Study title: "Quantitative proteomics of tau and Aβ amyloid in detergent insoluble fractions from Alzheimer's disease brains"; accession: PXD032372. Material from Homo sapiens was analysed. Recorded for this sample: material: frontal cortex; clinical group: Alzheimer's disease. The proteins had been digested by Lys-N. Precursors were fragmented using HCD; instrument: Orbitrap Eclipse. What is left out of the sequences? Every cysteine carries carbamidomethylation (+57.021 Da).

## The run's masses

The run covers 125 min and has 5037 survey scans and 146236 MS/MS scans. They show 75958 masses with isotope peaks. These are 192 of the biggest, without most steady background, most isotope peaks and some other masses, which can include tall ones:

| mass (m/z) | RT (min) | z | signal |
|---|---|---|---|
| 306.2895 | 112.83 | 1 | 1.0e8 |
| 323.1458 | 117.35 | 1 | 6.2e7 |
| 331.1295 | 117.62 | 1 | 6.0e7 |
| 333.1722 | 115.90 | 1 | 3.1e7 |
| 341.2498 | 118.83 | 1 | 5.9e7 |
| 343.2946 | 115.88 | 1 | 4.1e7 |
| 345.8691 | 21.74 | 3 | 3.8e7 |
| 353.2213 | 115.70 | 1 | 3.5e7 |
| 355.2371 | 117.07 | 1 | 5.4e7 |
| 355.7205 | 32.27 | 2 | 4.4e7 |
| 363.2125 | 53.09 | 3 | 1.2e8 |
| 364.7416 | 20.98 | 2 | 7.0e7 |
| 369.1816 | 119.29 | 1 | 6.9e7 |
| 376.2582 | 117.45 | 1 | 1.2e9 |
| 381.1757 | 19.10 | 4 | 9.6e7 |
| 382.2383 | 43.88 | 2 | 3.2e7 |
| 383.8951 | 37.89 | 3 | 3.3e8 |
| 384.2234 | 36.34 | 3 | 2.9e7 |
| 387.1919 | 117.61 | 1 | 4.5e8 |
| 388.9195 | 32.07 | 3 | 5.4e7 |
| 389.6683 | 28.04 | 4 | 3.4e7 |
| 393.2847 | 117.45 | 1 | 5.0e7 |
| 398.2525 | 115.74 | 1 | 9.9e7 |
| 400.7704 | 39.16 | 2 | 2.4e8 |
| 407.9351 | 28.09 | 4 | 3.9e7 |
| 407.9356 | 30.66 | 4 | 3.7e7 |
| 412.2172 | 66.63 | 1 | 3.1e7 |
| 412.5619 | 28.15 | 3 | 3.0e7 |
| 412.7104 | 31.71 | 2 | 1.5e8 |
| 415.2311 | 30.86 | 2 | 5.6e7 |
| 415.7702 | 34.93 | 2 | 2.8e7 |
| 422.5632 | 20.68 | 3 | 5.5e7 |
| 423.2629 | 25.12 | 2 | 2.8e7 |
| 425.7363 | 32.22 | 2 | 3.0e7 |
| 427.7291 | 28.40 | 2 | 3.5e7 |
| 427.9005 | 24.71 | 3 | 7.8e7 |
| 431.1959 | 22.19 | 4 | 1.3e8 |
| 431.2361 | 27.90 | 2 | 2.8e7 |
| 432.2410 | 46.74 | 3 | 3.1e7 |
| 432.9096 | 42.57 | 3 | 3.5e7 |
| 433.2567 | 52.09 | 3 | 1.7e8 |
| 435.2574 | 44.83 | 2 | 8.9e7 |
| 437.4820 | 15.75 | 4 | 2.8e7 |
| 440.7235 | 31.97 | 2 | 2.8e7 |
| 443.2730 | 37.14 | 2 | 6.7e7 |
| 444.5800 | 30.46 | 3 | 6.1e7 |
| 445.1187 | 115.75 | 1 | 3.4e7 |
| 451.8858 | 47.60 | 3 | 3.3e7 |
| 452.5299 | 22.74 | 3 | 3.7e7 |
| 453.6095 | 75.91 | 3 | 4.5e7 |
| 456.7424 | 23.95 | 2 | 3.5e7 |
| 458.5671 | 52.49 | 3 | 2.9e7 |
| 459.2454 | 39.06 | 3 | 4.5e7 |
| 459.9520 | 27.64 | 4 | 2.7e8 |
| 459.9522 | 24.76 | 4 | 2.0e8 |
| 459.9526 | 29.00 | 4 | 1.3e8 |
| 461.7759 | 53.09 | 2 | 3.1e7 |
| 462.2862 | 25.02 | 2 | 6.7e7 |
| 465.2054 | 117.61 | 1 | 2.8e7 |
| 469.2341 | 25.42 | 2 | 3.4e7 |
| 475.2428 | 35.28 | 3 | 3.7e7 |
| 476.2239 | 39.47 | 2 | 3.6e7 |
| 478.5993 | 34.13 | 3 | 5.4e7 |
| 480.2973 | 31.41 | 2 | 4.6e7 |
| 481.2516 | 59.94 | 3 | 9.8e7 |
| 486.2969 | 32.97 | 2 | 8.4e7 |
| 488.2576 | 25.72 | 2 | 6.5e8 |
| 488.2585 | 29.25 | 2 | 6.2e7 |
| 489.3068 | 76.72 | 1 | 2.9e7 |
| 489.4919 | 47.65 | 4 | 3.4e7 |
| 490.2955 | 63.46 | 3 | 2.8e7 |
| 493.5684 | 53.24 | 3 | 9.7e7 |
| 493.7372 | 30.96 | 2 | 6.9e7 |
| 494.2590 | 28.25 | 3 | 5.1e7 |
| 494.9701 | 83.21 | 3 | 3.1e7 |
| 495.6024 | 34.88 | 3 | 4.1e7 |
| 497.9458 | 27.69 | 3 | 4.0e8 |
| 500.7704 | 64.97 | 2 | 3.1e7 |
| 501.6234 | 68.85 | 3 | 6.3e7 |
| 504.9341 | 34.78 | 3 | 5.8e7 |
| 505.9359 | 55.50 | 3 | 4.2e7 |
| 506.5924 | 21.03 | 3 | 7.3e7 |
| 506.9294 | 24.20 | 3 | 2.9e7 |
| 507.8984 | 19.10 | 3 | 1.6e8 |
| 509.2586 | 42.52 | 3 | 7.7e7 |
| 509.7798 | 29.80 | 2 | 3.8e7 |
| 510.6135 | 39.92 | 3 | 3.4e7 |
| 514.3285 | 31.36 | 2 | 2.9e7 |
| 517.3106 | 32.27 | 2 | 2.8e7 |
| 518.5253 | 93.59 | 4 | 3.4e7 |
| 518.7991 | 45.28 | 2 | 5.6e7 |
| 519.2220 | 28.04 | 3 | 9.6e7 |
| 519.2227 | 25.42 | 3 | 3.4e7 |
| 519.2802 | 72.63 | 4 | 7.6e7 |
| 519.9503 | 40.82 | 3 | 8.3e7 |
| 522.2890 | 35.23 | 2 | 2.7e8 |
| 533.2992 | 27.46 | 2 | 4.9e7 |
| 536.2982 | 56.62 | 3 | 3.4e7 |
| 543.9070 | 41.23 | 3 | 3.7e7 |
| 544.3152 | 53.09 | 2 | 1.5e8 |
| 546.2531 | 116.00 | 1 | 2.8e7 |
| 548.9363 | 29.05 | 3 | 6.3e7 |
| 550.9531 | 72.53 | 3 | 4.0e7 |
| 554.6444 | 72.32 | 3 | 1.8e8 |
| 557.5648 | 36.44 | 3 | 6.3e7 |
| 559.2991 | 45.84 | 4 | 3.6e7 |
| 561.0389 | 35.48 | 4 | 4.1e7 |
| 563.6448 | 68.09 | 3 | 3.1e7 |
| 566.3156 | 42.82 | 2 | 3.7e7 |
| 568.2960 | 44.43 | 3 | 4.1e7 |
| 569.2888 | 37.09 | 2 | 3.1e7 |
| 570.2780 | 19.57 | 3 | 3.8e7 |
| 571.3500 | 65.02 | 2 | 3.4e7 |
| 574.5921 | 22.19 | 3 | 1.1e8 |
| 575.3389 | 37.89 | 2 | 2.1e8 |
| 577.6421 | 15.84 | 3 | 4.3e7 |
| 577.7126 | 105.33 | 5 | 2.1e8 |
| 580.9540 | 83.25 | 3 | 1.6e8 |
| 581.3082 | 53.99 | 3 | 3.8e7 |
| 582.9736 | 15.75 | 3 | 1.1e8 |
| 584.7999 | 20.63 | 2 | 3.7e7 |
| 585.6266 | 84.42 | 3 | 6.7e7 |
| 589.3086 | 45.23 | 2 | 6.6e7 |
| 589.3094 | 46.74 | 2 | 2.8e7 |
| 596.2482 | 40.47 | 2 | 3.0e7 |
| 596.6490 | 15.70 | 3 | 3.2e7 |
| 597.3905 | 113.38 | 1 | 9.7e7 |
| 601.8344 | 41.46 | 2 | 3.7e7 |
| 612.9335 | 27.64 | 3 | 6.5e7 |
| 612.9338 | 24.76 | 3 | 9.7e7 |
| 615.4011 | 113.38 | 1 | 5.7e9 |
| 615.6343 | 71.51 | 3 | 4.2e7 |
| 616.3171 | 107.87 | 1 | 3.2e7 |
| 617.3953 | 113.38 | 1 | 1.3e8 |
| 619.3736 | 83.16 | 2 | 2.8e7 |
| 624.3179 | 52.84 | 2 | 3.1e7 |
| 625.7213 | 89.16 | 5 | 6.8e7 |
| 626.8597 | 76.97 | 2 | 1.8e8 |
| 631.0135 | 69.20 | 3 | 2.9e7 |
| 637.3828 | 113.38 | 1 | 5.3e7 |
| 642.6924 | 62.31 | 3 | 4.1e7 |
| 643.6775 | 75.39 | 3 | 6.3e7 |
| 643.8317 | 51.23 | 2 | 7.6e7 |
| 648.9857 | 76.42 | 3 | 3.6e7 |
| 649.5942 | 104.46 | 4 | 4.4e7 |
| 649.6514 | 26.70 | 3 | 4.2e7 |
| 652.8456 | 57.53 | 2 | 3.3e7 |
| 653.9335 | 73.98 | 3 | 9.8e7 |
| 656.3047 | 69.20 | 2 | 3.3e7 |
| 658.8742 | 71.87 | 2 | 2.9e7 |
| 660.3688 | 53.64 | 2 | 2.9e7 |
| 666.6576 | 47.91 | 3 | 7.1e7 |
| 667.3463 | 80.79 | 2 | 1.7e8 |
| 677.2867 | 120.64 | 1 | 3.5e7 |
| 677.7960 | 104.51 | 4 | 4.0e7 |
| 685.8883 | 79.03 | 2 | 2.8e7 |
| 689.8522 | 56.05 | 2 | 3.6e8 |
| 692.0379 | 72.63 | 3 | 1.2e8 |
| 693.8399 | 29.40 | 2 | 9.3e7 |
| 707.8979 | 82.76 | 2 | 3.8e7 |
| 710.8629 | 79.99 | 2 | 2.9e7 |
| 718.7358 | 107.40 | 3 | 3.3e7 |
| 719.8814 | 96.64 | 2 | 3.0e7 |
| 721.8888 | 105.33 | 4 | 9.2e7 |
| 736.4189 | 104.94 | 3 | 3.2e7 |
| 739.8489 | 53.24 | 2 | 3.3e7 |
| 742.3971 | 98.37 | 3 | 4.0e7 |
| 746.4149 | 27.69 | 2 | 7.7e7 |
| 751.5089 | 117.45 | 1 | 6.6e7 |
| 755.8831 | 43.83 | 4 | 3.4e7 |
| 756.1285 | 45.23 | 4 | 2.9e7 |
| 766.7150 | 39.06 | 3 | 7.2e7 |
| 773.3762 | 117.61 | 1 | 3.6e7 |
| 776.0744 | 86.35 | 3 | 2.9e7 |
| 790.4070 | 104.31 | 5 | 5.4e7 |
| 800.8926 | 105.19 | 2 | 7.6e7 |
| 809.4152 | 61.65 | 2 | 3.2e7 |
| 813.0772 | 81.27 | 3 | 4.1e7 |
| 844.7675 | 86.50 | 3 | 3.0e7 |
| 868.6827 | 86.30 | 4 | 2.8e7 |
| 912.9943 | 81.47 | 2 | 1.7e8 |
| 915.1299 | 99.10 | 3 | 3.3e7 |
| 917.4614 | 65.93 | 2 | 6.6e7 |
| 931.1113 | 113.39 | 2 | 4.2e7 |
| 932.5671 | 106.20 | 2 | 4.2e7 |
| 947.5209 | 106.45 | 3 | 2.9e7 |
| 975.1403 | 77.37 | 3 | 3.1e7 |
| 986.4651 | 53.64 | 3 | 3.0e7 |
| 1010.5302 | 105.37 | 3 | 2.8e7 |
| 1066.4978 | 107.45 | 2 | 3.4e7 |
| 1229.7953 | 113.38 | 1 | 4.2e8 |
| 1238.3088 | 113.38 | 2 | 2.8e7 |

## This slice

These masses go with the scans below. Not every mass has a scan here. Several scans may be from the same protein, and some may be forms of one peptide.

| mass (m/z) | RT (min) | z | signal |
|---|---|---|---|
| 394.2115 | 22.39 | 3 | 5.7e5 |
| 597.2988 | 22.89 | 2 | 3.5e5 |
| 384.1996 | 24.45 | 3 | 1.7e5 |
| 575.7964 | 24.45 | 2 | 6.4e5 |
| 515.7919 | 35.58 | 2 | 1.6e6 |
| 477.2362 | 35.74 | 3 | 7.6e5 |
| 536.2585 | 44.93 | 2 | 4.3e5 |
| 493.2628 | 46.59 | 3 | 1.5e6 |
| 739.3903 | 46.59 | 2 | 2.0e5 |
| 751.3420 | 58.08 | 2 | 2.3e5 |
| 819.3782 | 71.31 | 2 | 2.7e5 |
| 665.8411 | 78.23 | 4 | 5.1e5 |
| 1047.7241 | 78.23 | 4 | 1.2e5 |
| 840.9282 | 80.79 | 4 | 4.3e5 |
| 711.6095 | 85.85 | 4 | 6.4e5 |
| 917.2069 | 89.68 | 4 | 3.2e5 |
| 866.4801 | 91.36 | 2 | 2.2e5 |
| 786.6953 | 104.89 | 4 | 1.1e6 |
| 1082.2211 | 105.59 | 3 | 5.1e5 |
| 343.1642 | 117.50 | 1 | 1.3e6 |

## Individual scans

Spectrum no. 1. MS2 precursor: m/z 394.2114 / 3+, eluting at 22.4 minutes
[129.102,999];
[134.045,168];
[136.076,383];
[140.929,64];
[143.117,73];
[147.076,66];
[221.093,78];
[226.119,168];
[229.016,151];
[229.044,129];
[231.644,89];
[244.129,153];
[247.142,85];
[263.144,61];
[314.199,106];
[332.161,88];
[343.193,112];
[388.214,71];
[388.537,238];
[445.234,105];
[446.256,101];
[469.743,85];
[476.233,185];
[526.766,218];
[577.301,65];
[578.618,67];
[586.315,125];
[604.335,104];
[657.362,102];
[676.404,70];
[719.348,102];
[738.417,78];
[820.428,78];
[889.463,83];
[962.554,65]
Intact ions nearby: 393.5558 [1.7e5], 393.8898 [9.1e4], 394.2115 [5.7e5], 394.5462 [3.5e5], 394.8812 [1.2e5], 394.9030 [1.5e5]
Candidate peptides:
  KYGIDKDKVD - 0.99
Protein: Src substrate cortactin (CTTN, Q14247)
Matched peaks:
134.045  y1
136.076  immonium Y
221.093  int YG
244.129  int DK
332.161  b3-NH3
343.193  y3-H2O
388.214  p-H2O+++
388.537  p-NH3+++
445.234  y8++
476.233  y4
526.766  y9++
577.301  b5
586.315  y5-H2O
604.335  y5
719.348  y6
820.428  b7
889.463  y8

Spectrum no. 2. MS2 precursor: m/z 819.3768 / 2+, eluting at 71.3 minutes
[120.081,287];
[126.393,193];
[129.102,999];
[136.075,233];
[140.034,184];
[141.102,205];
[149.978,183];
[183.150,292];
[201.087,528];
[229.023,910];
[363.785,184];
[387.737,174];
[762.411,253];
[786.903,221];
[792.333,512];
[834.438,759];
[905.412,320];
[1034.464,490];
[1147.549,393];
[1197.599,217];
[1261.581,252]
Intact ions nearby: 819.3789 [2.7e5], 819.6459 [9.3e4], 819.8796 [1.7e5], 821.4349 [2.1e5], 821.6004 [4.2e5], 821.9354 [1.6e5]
Candidate peptides:
  KM(ox)SGGWELELNGTEA - 0.90
Protein: Complement component 1 Q subcomponent-binding protein, mitochondrial (C1QBP, Q07021)
Matched peaks:
201.087  y2-H2O
792.333  b7
905.412  b8
1034.464  b9
1147.549  b10
1261.581  b11

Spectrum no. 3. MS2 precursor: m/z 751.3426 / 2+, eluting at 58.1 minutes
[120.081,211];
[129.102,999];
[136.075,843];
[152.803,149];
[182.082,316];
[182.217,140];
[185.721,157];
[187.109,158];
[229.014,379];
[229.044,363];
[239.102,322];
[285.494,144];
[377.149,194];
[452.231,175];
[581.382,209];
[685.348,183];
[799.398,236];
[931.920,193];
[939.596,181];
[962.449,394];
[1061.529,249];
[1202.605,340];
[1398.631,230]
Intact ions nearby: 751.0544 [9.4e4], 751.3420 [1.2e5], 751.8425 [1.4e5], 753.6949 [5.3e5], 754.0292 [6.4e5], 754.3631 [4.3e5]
Candidate peptides:
  KQGELENYVSDGY - 0.99
Protein: BAR/IMD domain-containing adapter protein 2 (BAIAP2, Q9UQB8)
Matched peaks:
136.075  immonium Y
182.082  y1
239.102  y2
685.348  b6
799.398  b7
962.449  b8
1061.529  b9

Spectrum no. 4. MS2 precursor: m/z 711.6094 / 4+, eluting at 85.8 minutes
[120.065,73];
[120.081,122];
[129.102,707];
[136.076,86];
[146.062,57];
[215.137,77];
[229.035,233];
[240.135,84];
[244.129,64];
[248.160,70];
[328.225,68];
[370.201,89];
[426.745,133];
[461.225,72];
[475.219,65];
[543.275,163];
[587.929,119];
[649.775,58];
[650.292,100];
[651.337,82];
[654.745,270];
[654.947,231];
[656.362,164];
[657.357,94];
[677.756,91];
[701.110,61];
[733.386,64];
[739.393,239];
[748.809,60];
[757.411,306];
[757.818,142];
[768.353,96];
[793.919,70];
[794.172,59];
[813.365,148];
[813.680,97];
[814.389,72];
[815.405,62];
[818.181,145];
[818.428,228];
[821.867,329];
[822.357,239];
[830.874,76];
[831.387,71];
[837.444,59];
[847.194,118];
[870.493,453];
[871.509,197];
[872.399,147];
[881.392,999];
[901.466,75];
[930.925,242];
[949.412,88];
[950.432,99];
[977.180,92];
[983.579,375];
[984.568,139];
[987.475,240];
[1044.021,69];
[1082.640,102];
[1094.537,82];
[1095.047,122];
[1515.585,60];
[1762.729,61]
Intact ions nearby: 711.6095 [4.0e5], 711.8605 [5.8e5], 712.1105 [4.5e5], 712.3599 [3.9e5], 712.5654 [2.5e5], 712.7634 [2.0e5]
Candidate peptides:
  KEGDLITLLVPEARDGWHYGESEKT - 0.99
Protein: BAR/IMD domain-containing adapter protein 2 (BAIAP2, Q9UQB8)
Matched peaks:
120.065  y1
136.076  immonium Y
215.137  int IT
240.135  b2-H2O
248.160  y2
328.225  int LIT
370.201  b7-H2O++
426.745  b8-H2O++
543.275  b5
587.929  y15+++
650.292  y6
656.362  b6
739.393  b7-H2O
757.411  b7
768.353  y13++
813.365  y7
870.493  b8
872.399  y15-H2O++
881.392  y15++
930.925  y16++
950.432  y8
983.579  b9
987.475  y17++
1044.021  y18++
1082.640  b10
1094.537  y19++
1095.047  y19++ 13C

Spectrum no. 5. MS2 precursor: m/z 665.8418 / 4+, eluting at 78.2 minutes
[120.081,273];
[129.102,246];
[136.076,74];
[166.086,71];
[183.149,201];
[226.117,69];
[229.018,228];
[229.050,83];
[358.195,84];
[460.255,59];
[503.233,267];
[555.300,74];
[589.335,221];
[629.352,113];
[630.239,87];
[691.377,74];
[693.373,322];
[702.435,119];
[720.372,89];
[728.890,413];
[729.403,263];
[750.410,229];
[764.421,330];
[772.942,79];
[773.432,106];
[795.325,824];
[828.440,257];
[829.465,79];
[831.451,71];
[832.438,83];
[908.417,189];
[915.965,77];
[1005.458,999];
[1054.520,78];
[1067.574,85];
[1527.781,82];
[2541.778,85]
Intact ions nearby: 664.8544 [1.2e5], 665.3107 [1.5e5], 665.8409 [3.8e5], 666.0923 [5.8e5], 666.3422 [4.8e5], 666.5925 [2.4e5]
Candidate peptides:
  KELAFLEAARQQAAQPLGERDGDF - 0.90
Protein: Ethanolamine-phosphate cytidylyltransferase (PCYT2, Q99447)
Matched peaks:
120.081  immonium F
166.086  y1
226.117  int QP
503.233  y9++
589.335  b5
629.352  b11++
693.373  b12++
720.372  b13-NH3++
728.890  b13++
764.421  b14++
795.325  y7
828.440  b15++
831.451  b7
832.438  b23+++
908.417  y8
1005.458  y9

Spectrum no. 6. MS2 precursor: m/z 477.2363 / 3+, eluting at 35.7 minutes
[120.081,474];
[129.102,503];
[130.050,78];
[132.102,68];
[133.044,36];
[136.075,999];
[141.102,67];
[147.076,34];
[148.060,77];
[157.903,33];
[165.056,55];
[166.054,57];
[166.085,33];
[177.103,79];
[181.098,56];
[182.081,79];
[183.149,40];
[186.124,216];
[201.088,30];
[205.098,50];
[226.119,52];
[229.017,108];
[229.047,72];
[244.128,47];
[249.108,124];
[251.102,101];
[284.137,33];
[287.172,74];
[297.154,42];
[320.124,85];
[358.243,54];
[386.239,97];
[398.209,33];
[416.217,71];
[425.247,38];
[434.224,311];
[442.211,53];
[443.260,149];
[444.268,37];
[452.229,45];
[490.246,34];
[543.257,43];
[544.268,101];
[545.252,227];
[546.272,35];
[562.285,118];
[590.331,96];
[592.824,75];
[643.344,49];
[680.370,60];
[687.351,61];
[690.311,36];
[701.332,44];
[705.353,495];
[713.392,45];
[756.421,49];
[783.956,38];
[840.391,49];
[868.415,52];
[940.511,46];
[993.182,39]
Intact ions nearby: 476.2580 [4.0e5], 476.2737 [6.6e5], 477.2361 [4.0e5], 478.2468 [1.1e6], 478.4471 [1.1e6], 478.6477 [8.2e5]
Candidate peptides:
  KSAVGFDYQGKTE - 0.99
Protein: Src substrate cortactin (CTTN, Q14247)
Matched peaks:
120.081  immonium F
130.050  y1-H2O
136.075  immonium Y
148.060  y1
177.103  int GF-CO
186.124  int GK
205.098  int GF
249.108  y2
287.172  b3
320.124  int GFD
358.243  a4
386.239  b4
416.217  y4-H2O
425.247  b5-H2O
434.224  y4
443.260  b5
544.268  y5-H2O
545.252  y5-NH3
562.285  y5
590.331  b6
687.351  b7-H2O
705.353  b7
868.415  b8

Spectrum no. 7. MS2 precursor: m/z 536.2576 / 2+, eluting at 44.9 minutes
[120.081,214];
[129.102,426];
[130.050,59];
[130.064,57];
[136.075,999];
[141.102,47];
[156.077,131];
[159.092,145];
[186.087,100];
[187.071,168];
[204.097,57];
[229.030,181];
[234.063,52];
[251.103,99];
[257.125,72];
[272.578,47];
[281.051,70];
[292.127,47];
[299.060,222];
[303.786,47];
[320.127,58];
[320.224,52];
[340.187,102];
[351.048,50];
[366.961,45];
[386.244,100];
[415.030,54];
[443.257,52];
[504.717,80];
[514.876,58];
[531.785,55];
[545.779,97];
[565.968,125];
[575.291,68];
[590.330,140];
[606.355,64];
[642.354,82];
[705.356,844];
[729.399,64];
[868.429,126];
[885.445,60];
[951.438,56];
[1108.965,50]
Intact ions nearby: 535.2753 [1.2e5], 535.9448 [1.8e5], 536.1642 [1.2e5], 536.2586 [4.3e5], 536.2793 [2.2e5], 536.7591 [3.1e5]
Relative to scan 6, the neutral mass is about 358.19 Da lighter. The peaks in common include scan 6's b4, b5, b6, b7 and b8. Moved by the same mass: scan 6's y5 to 204.097 (y2 here).
Candidate peptides:
  KSAVGFDYQG - 0.99
Protein: Src substrate cortactin (CTTN, Q14247)
Matched peaks:
120.081  immonium F
136.075  immonium Y
186.087  y2-H2O
187.071  y2-NH3
204.097  y2
292.127  int YQ
320.127  int GFD
386.244  b4
443.257  b5
590.330  b6
705.356  b7
868.429  b8

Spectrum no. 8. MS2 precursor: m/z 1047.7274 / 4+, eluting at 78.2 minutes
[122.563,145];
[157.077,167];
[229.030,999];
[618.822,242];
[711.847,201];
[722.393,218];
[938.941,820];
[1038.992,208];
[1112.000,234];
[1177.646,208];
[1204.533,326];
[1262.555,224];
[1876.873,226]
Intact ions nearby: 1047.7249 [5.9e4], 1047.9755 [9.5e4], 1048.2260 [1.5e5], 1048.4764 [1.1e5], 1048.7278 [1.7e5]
Candidate peptides:
  KASAGHAVSIAQDDAGADDWETDPDFVNDVSEKEQRWGA - 0.60
  something unlisted - 0.40
Protein: Src substrate cortactin (CTTN, Q14247), if the peptide is right
Matched peaks:
618.822  b13++
711.847  b15++
722.393  b8
938.941  y16++
1204.533  y20++
1262.555  b25++
1876.873  y16

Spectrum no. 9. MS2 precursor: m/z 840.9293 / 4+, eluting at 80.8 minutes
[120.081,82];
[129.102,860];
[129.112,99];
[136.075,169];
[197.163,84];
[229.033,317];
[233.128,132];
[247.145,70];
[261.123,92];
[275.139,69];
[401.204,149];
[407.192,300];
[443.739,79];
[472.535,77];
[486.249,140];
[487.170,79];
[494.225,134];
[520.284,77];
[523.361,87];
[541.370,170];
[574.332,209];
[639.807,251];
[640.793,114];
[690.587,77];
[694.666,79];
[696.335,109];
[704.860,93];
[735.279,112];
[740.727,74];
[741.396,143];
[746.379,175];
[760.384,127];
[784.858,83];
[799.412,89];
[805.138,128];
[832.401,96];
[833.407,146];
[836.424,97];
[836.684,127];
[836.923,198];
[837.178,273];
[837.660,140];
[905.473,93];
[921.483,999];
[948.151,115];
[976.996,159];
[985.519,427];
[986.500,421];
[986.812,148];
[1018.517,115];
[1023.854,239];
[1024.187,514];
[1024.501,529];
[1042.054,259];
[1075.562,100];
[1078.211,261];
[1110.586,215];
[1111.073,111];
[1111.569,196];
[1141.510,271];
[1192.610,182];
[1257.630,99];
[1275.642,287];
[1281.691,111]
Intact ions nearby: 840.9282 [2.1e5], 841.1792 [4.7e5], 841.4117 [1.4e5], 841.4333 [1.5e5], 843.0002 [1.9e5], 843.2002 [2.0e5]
Candidate peptides:
  KYLDEDTIYHLQPSGRFVIGGPQGDAGLTGR - 0.90
Protein: S-adenosylmethionine synthase isoform type-2 (MAT2A, P31153)
Matched peaks:
120.081  immonium F
129.112  immonium R
136.075  immonium Y
275.139  b2-NH3
486.249  y10++
520.284  b4
574.332  y6
639.807  b10++
696.335  b11++
740.727  y22+++
746.379  y8
760.384  b12++
836.424  p-H2O++++
836.684  p-NH3++++
921.483  y19++
976.996  y20-NH3++
985.519  y20++
1023.854  y29+++
1024.187  y29+++ 13C
1042.054  y21++
1078.211  y30+++
1110.586  y22++
Likely co-fragmented peptide: KIVSLPECFNSPYGA/2 at m/z 841.41, with y4 407.192, y5 494.225, b5 541.370, b11 1275.642

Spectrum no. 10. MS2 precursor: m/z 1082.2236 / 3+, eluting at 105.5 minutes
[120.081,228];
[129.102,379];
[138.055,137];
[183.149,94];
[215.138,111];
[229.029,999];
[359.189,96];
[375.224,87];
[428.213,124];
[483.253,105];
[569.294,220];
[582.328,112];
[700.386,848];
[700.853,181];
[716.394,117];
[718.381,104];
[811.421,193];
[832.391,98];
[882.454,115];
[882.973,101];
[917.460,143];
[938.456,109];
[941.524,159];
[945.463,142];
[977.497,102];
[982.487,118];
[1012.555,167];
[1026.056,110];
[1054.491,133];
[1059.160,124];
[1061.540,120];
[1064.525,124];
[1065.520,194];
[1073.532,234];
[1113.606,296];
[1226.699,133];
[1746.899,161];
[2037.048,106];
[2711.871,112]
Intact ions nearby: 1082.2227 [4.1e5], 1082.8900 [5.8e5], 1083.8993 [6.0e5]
Candidate peptides:
  KETPFLSNPGTNLVFEDEITALQPEVDKL - 0.90
Protein: 5'-nucleotidase (NT5E, P21589)
Matched peaks:
120.081  immonium F
359.189  b3
375.224  y3
483.253  int PGTNL
700.386  y6
716.394  b6
811.421  y7-NH3
917.460  b8
941.524  y8
945.463  b17++
1012.555  y9
1113.606  y10
1226.699  y11
1746.899  y15

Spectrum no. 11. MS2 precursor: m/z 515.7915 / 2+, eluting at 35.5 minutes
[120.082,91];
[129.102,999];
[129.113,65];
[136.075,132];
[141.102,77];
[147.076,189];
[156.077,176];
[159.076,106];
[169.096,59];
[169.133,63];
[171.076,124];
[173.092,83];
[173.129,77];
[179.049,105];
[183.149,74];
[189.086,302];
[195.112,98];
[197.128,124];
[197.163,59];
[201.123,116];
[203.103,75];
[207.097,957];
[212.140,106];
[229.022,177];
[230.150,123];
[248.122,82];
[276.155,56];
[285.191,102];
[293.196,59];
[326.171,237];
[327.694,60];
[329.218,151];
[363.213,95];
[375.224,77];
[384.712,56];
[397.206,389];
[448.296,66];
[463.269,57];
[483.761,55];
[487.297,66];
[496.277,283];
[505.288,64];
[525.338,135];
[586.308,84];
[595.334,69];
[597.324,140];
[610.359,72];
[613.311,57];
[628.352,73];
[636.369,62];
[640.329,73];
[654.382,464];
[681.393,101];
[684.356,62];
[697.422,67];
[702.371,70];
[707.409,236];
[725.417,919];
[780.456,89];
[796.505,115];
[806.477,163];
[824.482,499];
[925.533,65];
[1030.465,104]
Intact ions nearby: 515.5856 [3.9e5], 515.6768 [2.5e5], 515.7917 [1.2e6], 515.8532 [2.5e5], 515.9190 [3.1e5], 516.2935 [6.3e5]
Candidate peptides:
  KTVPVEAVTS - 0.99
Protein: Src substrate cortactin (CTTN, Q14247)
Matched peaks:
169.133  int VP-CO
173.129  int TV-CO
189.086  y2-H2O
197.128  int VP
201.123  int TV
207.097  y2
212.140  b2-H2O
230.150  b2
326.171  int PVE
327.694  b6++
329.218  b3
363.213  b7++
397.206  int PVEA
463.269  b9++
496.277  int PVEAV
525.338  b5
597.324  int PVEAVT
636.369  b6-H2O
654.382  b6
684.356  y7-H2O
697.422  a7
702.371  y7
707.409  b7-H2O
725.417  b7
806.477  b8-H2O
824.482  b8
925.533  b9

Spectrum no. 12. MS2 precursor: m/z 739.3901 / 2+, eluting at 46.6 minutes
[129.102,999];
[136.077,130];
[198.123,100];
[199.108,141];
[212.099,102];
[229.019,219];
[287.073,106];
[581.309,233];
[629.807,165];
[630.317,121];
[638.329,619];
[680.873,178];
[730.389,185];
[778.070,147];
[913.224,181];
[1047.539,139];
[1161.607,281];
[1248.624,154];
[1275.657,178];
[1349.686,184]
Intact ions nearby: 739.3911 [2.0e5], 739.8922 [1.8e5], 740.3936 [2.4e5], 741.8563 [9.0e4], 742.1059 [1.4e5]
Candidate peptides:
  KTSNIRANFENLA - 0.90
Protein: Src substrate cortactin (CTTN, Q14247)
Matched peaks:
581.309  b10++
629.807  b11-NH3++
638.329  b11++
730.389  p-H2O++
1047.539  y9
1161.607  b10
1248.624  y11
1275.657  b11
1349.686  y12

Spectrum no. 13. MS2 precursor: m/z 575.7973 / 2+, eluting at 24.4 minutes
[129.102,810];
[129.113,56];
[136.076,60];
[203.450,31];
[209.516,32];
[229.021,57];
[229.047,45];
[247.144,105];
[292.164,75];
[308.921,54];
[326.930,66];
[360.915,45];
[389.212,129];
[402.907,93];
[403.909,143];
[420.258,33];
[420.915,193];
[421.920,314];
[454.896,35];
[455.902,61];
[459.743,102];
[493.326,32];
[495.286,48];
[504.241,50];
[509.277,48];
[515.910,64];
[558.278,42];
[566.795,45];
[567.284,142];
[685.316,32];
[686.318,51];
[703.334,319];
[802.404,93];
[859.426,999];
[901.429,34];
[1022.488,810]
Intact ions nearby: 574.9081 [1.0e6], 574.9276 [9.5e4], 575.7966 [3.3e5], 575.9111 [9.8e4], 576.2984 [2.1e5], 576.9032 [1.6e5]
Candidate peptides:
  KYGVQADRVD - 0.99
Protein: Src substrate cortactin (CTTN, Q14247)
Matched peaks:
129.113  immonium R
136.076  immonium Y
292.164  b2
389.212  y3
459.743  b8++
504.241  y4
509.277  b9++
566.795  p-H2O++
567.284  p-NH3++
703.334  y6
802.404  y7
859.426  y8
1022.488  y9

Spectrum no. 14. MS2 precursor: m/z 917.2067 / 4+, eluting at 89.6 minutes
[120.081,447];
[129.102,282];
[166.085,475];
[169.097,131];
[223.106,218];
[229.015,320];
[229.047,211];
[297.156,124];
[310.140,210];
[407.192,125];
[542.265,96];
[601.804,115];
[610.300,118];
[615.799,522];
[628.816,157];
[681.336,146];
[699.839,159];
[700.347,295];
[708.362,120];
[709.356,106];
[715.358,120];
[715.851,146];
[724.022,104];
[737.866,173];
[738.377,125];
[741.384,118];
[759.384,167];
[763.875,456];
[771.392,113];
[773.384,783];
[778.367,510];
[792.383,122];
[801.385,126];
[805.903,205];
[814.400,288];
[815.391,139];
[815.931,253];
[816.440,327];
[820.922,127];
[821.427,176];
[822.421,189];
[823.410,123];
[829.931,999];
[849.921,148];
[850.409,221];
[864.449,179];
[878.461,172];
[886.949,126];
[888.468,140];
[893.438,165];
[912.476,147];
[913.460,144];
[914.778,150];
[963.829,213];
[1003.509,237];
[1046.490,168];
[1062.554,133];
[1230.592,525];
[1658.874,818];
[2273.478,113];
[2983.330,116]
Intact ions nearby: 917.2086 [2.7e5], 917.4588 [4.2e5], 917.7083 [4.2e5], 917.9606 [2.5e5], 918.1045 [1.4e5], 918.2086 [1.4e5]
Candidate peptides:
  KSSSTGNLLDKDDLAIPPPDYGAASRAFPAQTASGF - 0.90
Protein: BAR/IMD domain-containing adapter protein 2 (BAIAP2, Q9UQB8)
Matched peaks:
120.081  immonium F
166.085  y1
169.097  int PA
223.106  y2
297.156  int PAQ
310.140  y3
407.192  int PPPD
681.336  b13++
737.866  b14++
773.384  b15++
778.367  y8
792.383  y16-H2O++
801.385  y16++
820.922  b16-H2O++
821.427  b16-NH3++
829.931  b16++
878.461  b17++
888.468  b9
1003.509  b10
1658.874  b16

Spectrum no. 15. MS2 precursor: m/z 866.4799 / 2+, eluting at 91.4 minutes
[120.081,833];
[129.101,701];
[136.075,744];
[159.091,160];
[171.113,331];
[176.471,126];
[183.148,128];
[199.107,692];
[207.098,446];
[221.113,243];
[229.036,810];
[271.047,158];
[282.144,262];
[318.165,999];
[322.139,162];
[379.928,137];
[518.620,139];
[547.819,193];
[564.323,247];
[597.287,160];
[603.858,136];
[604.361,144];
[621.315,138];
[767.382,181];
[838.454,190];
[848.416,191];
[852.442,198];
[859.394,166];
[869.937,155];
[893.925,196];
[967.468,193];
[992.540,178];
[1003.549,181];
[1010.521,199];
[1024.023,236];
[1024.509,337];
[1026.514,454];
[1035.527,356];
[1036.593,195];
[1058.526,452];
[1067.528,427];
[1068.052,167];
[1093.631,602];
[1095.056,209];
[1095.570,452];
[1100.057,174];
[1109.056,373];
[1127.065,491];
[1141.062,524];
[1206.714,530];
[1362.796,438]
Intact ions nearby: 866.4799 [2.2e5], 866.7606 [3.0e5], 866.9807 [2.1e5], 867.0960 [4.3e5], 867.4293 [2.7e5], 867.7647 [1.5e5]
Candidate peptides:
  KVLPVGDEVVGIVGYTS - 0.90
Protein: 5'-nucleotidase (NT5E, P21589)
Matched peaks:
136.075  immonium Y
207.098  y2
322.139  int GYT
597.287  int PVGDEV
603.858  b12++
604.361  b12++ 13C
621.315  y6-H2O
838.454  b8
1036.593  b10
1093.631  b11
1206.714  b12
1362.796  b14

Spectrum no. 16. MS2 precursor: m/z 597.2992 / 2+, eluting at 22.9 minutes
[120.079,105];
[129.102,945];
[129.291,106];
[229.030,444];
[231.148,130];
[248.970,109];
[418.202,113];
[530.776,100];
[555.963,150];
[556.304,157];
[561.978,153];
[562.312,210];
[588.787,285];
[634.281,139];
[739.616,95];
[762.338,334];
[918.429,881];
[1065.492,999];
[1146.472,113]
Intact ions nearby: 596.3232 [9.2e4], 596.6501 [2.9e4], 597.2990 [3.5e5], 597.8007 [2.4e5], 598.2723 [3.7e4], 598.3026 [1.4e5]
Candidate peptides:
  KFGVQSERQD - 0.50
  KFGVQTDRQD - 0.40
More than one sequence is compatible with the scan.
Matched peaks, assuming the first:
120.079  immonium F
418.202  y3
530.776  b9++
588.787  p-NH3++
634.281  y5
762.338  y6
918.429  y8
1065.492  y9

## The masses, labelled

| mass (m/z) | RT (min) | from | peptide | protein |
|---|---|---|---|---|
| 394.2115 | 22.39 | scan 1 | KYGIDKDKVD | CTTN |
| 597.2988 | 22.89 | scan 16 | KFGVQSERQD (uncertain) | - |
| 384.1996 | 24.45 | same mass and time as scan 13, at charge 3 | KYGVQADRVD | CTTN |
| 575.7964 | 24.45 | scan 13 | KYGVQADRVD | CTTN |
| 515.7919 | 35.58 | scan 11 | KTVPVEAVTS | CTTN |
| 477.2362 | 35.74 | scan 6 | KSAVGFDYQGKTE | CTTN |
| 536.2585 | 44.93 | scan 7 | KSAVGFDYQG | CTTN |
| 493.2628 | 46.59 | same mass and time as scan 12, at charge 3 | KTSNIRANFENLA | CTTN |
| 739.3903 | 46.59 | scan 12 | KTSNIRANFENLA | CTTN |
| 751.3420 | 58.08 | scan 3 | KQGELENYVSDGY | BAIAP2 |
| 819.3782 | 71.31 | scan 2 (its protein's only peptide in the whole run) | KM(ox)SGGWELELNGTEA | C1QBP (rests on one peptide) |
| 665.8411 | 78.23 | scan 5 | KELAFLEAARQQAAQPLGERDGDF | PCYT2 |
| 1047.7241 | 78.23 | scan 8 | KASAGHAVSIAQDDAGADDWETDPDFVNDVSEKEQRWGA (uncertain) | CTTN, if the peptide is right |
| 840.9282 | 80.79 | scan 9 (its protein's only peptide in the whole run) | KYLDEDTIYHLQPSGRFVIGGPQGDAGLTGR | MAT2A (rests on one peptide) |
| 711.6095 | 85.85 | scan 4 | KEGDLITLLVPEARDGWHYGESEKT | BAIAP2 |
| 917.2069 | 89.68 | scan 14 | KSSSTGNLLDKDDLAIPPPDYGAASRAFPAQTASGF | BAIAP2 |
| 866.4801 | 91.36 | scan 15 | KVLPVGDEVVGIVGYTS | NT5E |
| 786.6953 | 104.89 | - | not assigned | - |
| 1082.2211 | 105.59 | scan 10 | KETPFLSNPGTNLVFEDEITALQPEVDKL | NT5E |
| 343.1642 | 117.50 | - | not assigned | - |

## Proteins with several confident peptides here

- Scans 1, 6, 7, 11, 12 and 13: 6 peptides of Src substrate cortactin (CTTN, Q14247). These scans cover residues 161-183, 198-207 and 336-358 of its 550 residues. Scan 8 may belong here too.
- Scans 3, 4 and 14: 3 peptides of BAR/IMD domain-containing adapter protein 2 (BAIAP2, Q9UQB8). These scans cover residues 171-183, 397-421 and 451-486 of its 552 residues.
- Scans 10 and 15: 2 peptides of 5'-nucleotidase (NT5E, P21589). These scans cover residues 162-207 of its 574 residues.